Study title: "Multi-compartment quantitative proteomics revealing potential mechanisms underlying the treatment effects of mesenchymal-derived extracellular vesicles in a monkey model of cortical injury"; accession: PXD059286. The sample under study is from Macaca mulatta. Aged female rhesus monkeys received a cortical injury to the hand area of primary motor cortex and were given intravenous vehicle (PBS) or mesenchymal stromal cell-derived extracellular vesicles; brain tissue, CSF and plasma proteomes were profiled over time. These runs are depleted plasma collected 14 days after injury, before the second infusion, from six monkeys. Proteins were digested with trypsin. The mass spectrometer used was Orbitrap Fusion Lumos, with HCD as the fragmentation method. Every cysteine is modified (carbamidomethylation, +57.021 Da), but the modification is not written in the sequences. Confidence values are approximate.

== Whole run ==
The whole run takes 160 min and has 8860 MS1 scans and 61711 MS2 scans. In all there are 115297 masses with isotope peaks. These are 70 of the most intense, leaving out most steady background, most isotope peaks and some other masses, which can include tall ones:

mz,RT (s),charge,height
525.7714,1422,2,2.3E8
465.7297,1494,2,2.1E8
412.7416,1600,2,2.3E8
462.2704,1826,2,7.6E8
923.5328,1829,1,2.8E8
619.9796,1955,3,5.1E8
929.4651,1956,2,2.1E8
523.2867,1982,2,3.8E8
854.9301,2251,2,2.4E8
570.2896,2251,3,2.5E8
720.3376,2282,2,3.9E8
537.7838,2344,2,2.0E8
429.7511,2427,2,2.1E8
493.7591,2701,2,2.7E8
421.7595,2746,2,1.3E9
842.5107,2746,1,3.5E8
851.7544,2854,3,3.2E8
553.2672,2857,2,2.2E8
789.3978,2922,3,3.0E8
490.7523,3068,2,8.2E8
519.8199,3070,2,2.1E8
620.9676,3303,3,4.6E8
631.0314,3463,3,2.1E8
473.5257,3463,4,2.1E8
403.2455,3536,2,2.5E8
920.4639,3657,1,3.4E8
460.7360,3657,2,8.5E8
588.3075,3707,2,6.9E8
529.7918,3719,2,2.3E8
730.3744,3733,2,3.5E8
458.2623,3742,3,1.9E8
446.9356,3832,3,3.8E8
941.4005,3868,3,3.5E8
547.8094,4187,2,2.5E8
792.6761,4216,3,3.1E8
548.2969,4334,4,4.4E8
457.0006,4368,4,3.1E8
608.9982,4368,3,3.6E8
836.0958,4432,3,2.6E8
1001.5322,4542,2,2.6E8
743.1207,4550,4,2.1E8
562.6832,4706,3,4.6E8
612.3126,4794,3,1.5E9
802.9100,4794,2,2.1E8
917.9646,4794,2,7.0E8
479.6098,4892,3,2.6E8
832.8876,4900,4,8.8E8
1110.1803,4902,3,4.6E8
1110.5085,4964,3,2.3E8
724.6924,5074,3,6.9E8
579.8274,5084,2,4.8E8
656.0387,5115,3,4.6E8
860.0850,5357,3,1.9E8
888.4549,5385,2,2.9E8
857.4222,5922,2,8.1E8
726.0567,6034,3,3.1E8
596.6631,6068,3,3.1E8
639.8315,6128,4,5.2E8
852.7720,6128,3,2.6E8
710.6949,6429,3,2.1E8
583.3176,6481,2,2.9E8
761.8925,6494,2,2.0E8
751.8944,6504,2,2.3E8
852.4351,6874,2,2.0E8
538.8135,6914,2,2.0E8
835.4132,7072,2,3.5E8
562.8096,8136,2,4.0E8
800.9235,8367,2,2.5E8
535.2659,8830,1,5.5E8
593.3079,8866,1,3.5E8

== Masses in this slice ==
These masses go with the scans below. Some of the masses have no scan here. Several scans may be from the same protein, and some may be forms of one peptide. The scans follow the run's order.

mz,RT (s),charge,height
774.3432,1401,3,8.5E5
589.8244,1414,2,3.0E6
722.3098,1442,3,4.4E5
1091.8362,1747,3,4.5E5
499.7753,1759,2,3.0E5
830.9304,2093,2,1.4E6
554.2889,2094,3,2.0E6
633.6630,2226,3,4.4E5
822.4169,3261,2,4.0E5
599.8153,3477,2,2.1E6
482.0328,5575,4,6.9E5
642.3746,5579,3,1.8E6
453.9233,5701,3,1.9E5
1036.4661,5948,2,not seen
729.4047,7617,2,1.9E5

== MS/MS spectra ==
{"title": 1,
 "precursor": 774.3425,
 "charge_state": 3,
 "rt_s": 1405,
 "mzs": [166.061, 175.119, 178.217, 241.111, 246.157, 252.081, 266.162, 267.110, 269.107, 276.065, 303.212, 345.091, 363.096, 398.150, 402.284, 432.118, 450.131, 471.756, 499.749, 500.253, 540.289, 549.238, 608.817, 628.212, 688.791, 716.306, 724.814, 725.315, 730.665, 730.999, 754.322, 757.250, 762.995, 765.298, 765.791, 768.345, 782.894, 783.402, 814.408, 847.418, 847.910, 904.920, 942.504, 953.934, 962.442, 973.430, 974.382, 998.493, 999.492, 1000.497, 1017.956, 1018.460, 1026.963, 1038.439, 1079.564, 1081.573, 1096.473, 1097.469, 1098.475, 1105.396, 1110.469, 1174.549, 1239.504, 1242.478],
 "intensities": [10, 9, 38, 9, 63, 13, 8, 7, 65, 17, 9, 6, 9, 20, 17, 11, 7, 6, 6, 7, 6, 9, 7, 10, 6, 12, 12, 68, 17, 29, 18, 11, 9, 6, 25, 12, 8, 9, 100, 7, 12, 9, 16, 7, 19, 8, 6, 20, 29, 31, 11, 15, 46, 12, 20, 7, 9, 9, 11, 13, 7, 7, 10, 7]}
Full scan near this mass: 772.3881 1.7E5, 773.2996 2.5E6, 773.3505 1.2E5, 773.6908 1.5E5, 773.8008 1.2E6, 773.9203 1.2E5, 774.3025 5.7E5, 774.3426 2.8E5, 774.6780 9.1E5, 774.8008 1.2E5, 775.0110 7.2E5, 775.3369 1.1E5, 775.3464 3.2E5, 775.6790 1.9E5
First choice: MHEDDEGPGHHHKPGLGEDAR (firm)
Source protein: Protein S100 (S100A9, F7F8G8)
Explained peaks:
814.408	y8
269.107	b2
246.157	y2
1026.963	y19++
730.999	y20+++ iso1
398.150	b3
1079.564	y10
962.442	y18++
754.322	b13++
730.665	y20+++
942.504	y9
1018.460	y19-NH3++
1105.396	b10
768.345	p-H2O+++
1038.439	b19++
757.250	b6
1017.956	y19-H2O++
628.212	b5
783.402	y15++ iso1
175.119	y1
241.111	a2
904.920	y17++
266.162	int. HK
782.894	y15++
608.817	y11++
953.934	y18-NH3++
1242.478	b11
267.110	int. HE
847.418	y16++
471.756	y9++
540.289	y10++

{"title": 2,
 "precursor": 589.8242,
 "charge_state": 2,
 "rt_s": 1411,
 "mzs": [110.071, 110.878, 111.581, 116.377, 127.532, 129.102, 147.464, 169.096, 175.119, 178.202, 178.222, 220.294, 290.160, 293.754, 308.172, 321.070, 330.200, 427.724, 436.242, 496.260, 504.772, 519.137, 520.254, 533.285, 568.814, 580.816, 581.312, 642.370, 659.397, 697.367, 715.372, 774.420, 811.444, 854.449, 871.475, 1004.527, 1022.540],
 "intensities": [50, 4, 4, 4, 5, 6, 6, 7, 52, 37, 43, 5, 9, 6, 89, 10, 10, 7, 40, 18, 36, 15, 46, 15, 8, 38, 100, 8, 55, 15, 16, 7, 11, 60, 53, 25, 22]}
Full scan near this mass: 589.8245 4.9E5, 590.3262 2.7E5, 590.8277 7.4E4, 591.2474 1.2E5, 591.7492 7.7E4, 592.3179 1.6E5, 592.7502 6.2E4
First choice: LGHPDTLNRR (firm)
Source protein: Protein S100 (S100A9, F7F8G8)
Explained peaks:
581.312	p-NH3++
308.172	b3
854.449	y7-NH3
659.397	y5
871.475	y7
175.119	y1
110.071	imm. H
520.254	b5
436.242	y7++
580.816	p-H2O++
504.772	y8++
1004.527	b9
496.260	y8-NH3++
697.367	int. PDTLNR
533.285	y9++
330.200	y5++
290.160	b3-H2O
642.370	y5-NH3
427.724	y7-NH3++
774.420	y6

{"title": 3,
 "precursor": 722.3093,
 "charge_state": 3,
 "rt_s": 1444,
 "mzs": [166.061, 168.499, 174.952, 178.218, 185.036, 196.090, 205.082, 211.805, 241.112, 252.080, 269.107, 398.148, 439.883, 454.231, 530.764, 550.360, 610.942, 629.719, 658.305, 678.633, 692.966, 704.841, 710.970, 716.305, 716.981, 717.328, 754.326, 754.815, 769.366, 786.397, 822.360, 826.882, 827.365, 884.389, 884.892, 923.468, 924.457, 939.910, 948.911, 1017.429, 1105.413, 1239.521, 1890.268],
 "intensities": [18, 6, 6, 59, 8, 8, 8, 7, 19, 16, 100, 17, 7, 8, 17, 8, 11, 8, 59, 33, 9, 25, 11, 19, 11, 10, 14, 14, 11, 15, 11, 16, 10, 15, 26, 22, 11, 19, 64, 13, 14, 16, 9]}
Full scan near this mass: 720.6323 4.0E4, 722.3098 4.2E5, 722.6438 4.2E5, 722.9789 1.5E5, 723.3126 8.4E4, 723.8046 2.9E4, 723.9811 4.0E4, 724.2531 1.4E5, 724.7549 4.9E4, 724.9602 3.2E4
Relative to scan 1, the neutral mass is about 156.10 Da lighter. The peaks in common include that scan's b2, b3 and b10. Shifted by that mass, divided by the ion's charge: that scan's y8 to 658.305 (y7 here), y9 to 786.397 (y8 here), y10 to 923.468 (y9 here), y11++ to 530.764 (y10++ here), y15++ to 704.841 (y14++ here).
First choice: MHEDDEGPGHHHKPGLGEDA (firm)
Source protein: Protein S100 (S100A9, F7F8G8)
Explained peaks:
269.107	b2
948.911	y18++
658.305	y7
678.633	y19+++
884.892	y17++ iso1
704.841	y14++
923.468	y9
716.305	p-H2O+++
241.112	a2
939.910	y18-H2O++
398.148	b3
530.764	y10++
826.882	y16++
786.397	y8
884.389	y17++
1105.413	b10
1017.429	y19++
769.366	y15++
454.231	int. PGLGE
205.082	y2

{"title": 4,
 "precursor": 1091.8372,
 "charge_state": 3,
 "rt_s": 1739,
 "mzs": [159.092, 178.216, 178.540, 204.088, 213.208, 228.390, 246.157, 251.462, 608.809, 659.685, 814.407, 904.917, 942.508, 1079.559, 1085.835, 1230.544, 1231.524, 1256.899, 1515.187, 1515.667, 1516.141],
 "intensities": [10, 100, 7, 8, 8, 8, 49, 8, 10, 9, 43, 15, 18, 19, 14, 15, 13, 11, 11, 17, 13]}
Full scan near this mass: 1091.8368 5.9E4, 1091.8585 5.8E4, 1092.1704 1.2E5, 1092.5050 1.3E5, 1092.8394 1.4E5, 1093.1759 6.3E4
Against scan 1, the neutral mass is about 952.48 Da heavier. The peaks in common include scan 1's y2, y8, y9, y10, y11++ and y17++. Moved by the same mass, divided by the ion's charge: that scan's b13++ to 1230.544 (b21++ here).
First choice: LTWASHEKMHEDDEGPGHHHKPGLGEDAR (tentative)
Source protein: Protein S100 (S100A9, F7F8G8), if the peptide is right
Explained peaks:
246.157	y2
814.407	y8
1079.559	y10
942.508	y9
1230.544	b21++
904.917	y17++
1085.835	p-H2O+++
608.809	y11++
159.092	imm. W

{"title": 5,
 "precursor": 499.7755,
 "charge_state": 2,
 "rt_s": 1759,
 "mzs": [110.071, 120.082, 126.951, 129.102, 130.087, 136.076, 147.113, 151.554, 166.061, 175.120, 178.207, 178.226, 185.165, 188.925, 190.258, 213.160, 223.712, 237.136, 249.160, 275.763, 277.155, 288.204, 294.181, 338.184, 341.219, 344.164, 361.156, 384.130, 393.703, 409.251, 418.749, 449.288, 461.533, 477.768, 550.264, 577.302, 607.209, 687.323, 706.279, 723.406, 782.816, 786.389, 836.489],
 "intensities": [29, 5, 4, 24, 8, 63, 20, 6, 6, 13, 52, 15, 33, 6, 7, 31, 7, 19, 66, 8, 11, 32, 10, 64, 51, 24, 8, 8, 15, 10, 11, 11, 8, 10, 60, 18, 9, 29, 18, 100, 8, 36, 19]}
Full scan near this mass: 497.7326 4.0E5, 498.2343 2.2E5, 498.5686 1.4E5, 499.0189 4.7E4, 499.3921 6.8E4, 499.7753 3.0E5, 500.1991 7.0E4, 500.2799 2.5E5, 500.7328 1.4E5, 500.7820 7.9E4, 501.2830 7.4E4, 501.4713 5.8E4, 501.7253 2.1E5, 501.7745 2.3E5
First choice: VIVHPDYR (firm)
Source protein: Complement C1r subcomponent-like protein (C1RL, H9EXP2)
Explained peaks:
338.184	y2
136.076	imm. Y
550.264	y4
786.389	y6
185.165	a2
213.160	b2
110.071	imm. H
687.323	y5
344.164	y5++
237.136	int. VH
393.703	y6++
175.120	y1
449.288	b4

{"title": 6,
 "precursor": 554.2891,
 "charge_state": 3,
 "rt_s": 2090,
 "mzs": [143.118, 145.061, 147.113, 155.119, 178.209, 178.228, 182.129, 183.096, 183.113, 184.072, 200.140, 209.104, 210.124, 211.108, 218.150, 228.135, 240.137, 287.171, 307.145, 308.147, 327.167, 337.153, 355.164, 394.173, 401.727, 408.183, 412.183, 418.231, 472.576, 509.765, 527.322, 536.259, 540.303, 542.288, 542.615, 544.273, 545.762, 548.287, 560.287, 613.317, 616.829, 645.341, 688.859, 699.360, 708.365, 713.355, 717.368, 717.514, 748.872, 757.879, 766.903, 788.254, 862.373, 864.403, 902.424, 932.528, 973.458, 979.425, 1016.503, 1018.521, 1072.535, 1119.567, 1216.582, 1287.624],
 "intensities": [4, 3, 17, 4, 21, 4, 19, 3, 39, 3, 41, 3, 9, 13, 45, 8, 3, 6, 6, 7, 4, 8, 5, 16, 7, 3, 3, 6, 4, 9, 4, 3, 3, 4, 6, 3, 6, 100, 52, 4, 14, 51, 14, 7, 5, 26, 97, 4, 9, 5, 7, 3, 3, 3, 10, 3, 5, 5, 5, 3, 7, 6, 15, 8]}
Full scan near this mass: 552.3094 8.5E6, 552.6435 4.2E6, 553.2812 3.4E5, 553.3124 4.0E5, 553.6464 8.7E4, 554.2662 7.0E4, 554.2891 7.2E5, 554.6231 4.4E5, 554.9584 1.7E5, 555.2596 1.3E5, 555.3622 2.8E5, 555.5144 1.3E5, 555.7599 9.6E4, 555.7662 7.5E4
First choice: QVGSGITTDRVEAEAK (firm)
Source protein: Ig-like domain-containing protein (EGK_18625, G7MWV9)
Explained peaks:
548.287	p-H2O+++
717.368	y14++
560.287	y10++
645.341	y12++
218.150	y2
200.140	a2
713.355	b14-H2O++
147.113	y1
688.859	y13++
616.829	y11++
211.108	b2-NH3
748.872	b15-H2O++
509.765	y9++
210.124	b2-H2O
228.135	b2
766.903	y15++
401.727	y7++
418.231	y4
1119.567	y10
708.365	y14-H2O++
355.164	b4-NH3
757.879	b15++
613.317	b12-H2O++
412.183	b5-NH3
145.061	int. GS
1018.521	y9

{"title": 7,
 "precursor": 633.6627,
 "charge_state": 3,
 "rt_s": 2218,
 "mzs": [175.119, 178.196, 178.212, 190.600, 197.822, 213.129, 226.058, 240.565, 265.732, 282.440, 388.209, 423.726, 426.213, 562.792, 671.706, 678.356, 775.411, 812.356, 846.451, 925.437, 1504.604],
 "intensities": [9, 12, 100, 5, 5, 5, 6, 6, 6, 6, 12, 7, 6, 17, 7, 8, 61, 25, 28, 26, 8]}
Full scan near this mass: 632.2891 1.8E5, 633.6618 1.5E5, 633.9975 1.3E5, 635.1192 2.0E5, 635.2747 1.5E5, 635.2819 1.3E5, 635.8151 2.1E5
First choice: KGHESSADIKAPEGFAVR (good)
Source protein: Complement C1r subcomponent-like protein (C1RL, H9EXP2)
Explained peaks:
775.411	y7
846.451	y8
925.437	b9
812.356	b8
562.792	b11++
388.209	y7++
175.119	y1
678.356	y6
423.726	y8++

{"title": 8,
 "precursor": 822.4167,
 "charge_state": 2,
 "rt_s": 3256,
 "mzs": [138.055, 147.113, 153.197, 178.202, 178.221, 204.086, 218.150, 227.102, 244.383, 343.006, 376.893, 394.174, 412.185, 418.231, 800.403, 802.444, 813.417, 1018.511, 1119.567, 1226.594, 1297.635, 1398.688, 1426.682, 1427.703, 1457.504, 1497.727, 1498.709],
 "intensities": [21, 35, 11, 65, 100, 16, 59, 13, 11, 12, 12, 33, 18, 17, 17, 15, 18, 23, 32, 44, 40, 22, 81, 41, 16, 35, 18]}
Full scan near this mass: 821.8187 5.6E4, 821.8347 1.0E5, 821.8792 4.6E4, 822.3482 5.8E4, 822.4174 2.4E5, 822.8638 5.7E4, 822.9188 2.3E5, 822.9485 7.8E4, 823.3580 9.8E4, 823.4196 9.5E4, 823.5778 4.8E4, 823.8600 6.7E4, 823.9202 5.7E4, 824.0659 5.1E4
Relative to scan 6, the neutral mass is about 17.03 Da lighter. Shared peaks include scan 6's y1, y2, y4, y9 and y10.
First choice: [Gln->pyro-Glu]-QVGSGITTDRVEAEAK (firm)
Source protein: Ig-like domain-containing protein (EGK_18625, G7MWV9)
Explained peaks:
1426.682	b14
218.150	y2
1226.594	b12
1297.635	b13
1497.727	b15
147.113	y1
394.174	b5-H2O
1119.567	y10
1018.511	y9
1398.688	a14
412.185	b5
813.417	p-H2O++
418.231	y4
802.444	y7

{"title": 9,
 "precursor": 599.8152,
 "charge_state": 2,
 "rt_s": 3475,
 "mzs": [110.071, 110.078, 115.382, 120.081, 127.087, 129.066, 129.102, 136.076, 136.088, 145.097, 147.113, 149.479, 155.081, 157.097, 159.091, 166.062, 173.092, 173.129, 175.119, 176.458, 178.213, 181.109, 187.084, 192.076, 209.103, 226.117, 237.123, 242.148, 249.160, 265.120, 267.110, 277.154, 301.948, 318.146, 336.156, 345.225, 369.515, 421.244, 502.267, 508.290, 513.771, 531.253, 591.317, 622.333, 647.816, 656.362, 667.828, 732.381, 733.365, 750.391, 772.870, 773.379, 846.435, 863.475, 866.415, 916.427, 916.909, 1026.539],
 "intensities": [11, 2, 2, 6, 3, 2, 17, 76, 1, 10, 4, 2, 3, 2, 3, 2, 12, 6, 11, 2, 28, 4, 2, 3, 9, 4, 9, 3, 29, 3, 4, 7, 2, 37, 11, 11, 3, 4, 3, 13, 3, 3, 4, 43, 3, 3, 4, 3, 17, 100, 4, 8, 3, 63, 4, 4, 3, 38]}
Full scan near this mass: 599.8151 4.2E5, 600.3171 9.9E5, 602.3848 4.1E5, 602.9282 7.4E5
First choice: ATYIQNYGLR (firm)
Source protein: Di-N-acetylchitobiase (EGK_21572, G8F195)
Explained peaks:
750.391	y6
136.076	imm. Y
863.475	y7
622.333	y5
1026.539	y8
318.146	b3-H2O
249.160	int. YI-CO
733.365	y6-NH3
508.290	y4
173.092	b2
345.225	y3
175.119	y1
336.156	b3
145.097	a2
237.123	int. TY-CO
277.154	int. YI
265.120	int. TY
513.771	y8++
242.148	int. IQ
155.081	b2-H2O

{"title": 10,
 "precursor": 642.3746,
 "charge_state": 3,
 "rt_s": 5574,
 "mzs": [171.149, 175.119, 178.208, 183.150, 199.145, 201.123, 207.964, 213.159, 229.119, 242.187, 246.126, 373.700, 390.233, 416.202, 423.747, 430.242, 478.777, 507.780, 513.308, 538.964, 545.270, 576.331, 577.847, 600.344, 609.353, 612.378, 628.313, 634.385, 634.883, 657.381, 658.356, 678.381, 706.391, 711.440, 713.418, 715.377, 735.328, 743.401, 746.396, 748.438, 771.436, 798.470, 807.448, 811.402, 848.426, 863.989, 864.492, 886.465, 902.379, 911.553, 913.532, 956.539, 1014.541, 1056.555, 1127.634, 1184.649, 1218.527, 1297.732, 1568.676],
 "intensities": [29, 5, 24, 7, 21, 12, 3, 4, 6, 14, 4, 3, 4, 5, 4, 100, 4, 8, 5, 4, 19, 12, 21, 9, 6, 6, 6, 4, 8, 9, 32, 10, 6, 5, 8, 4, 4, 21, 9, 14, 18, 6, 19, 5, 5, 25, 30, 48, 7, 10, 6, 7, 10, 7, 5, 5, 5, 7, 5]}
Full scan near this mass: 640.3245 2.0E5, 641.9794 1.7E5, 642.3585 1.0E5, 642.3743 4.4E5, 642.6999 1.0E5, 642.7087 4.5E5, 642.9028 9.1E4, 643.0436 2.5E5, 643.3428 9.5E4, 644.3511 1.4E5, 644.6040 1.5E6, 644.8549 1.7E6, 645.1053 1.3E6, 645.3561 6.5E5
First choice: VVLKGDVSLKDIIDPASR (firm)
Source protein: Di-N-acetylchitobiase (EGK_21572, G8F195)
Explained peaks:
430.242	y4
886.465	y8
658.356	y6
864.492	y16++ iso1
171.149	a2
863.989	y16++
577.847	b11++
743.401	y14++
199.145	b2
807.448	y15++
545.270	y5
771.436	y7
242.187	int. LK
748.438	b14++
576.331	y16+++
201.123	int. SL
911.553	b9
1014.541	y9
657.381	y12++
507.780	y9++
229.119	int. DI
913.532	y17++
798.470	b8
609.353	y17+++
612.378	b6
175.119	y1
1127.634	y10
711.440	b7
634.385	b12++
213.159	int. VL

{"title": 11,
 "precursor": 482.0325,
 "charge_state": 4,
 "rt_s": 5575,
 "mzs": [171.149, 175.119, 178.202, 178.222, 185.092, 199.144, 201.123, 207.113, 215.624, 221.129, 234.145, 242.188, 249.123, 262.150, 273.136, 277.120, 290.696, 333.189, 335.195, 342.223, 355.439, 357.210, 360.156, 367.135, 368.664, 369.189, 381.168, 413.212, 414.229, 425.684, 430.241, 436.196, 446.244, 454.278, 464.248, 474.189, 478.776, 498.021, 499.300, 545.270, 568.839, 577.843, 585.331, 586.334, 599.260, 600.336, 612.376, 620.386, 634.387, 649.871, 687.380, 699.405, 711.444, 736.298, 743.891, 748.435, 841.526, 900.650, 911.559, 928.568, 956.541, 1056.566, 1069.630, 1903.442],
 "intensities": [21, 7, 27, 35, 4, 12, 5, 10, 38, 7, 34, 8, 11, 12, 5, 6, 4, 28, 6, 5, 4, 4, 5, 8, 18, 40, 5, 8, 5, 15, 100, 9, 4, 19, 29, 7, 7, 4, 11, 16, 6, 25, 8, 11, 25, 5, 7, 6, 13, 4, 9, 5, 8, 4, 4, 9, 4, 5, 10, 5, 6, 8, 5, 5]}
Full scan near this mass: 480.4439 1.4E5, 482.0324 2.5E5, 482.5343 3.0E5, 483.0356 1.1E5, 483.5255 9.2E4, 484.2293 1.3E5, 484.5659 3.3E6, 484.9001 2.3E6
The same neutral mass as scan 10, in a different charge state and at about the same time. Shared peaks include that scan's b7, b9, b11++, b12++, b14++, y1, y4 and y5.
First choice: VVLKGDVSLKDIIDPASR (firm)
Source protein: Di-N-acetylchitobiase (EGK_21572, G8F195)
Explained peaks:
430.241	y4
215.624	y4++
333.189	y3
577.843	b11++
171.149	a2
545.270	y5
634.387	b12++
262.150	y2
199.144	b2
499.300	b14+++
207.113	y4-NH3++
911.559	b9
748.435	b14++
413.212	y4-NH3
242.188	int. LK
711.444	b7
175.119	y1
612.376	b6
568.839	b11-H2O++
201.123	int. SL
273.136	y5++

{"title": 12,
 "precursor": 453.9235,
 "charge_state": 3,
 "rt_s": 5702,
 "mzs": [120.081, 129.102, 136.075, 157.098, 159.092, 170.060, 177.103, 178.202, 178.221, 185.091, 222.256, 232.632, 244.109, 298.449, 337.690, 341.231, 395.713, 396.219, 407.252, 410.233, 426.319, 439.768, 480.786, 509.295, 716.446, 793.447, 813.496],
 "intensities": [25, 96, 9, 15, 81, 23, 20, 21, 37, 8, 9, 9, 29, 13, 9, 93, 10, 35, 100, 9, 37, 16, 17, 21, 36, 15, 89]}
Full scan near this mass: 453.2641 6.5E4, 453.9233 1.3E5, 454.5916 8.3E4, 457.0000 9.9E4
First choice: GVWGFPSVLRGGK (good)
Source protein: Ig-like domain-containing protein (EGK_18625, G7MWV9)
Explained peaks:
407.252	y8++
129.102	a2
813.496	y8
159.092	imm. W
716.446	y7
244.109	int. WG
120.081	imm. F
509.295	y10++
480.786	y9++
157.098	b2
185.091	int. PS

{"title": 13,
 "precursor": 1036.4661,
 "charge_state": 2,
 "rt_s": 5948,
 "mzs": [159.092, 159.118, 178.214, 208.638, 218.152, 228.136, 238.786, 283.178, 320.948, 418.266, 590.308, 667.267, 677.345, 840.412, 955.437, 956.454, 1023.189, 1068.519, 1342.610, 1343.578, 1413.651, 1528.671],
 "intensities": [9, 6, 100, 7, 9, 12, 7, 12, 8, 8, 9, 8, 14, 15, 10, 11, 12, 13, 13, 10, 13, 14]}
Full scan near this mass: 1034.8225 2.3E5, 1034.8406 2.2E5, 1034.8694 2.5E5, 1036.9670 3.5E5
First choice: GIGMWNANCLDYSGDTVAK (firm)
Source protein: Di-N-acetylchitobiase (EGK_21572, G8F195)
Explained peaks:
840.412	y8
677.345	y7
1068.519	y10
1342.610	y12
1413.651	y13
228.136	b3
955.437	y9
159.092	imm. W
218.152	y2
590.308	y6
418.266	y4

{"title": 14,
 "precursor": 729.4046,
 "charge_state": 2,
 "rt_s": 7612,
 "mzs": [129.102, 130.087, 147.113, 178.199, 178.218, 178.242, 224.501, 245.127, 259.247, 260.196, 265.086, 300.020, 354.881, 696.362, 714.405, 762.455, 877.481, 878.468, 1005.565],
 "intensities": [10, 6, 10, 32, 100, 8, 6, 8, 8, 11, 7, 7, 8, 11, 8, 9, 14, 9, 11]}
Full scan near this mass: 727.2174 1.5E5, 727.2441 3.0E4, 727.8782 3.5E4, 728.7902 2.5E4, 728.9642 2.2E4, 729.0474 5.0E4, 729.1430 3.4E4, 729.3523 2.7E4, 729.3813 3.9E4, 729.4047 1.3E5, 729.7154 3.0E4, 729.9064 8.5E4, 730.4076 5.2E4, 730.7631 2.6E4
First choice: [Gln->pyro-Glu]-QLVEKDLQNFLK (good)
Source protein: Protein S100 (S100A9, F7F8G8)
Explained peaks:
877.481	y7
1005.565	y8
260.196	y2
696.362	b6
129.102	y1-H2O
147.113	y1
762.455	y6
130.087	y1-NH3

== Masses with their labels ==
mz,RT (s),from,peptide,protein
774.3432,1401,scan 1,MHEDDEGPGHHHKPGLGEDAR,S100A9
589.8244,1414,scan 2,LGHPDTLNRR,S100A9
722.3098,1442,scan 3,MHEDDEGPGHHHKPGLGEDA,S100A9
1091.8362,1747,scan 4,LTWASHEKMHEDDEGPGHHHKPGLGEDAR (uncertain),"S100A9, if the peptide is right"
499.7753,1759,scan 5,VIVHPDYR,C1RL
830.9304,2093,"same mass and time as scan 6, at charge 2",QVGSGITTDRVEAEAK,Ig-like domain-containing protein (G7MWV9)
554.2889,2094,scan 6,QVGSGITTDRVEAEAK,Ig-like domain-containing protein (G7MWV9)
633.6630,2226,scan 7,KGHESSADIKAPEGFAVR,C1RL
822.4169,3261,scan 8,[Gln->pyro-Glu]-QVGSGITTDRVEAEAK,Ig-like domain-containing protein (G7MWV9)
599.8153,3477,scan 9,ATYIQNYGLR,Di-N-acetylchitobiase (G8F195)
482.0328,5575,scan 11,VVLKGDVSLKDIIDPASR,Di-N-acetylchitobiase (G8F195)
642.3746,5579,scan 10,VVLKGDVSLKDIIDPASR,Di-N-acetylchitobiase (G8F195)
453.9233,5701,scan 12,GVWGFPSVLRGGK,Ig-like domain-containing protein (G7MWV9)
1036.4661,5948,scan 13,GIGMWNANCLDYSGDTVAK,Di-N-acetylchitobiase (G8F195)
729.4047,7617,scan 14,[Gln->pyro-Glu]-QLVEKDLQNFLK,S100A9

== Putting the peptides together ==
- Scans 1, 2, 3 and 14: 4 peptides of Protein S100 (S100A9, F7F8G8). These scans cover residues 26-35, 39-50 and 94-114 of its 114 residues. Scan 4 may belong here too.
- Scans 5 and 7: 2 peptides of Complement C1r subcomponent-like protein (C1RL, H9EXP2). These scans cover residues 63-80 and 322-329 of its 487 residues.
- Scans 6, 8 and 12: 2 peptides of Ig-like domain-containing protein (EGK_18625, G7MWV9). These scans cover residues 199-211 and 301-316 of its 600 residues.
- Scans 9, 10, 11 and 13: 3 peptides of Di-N-acetylchitobiase (EGK_21572, G8F195). These scans cover residues 99-116 and 337-365 of its 382 residues.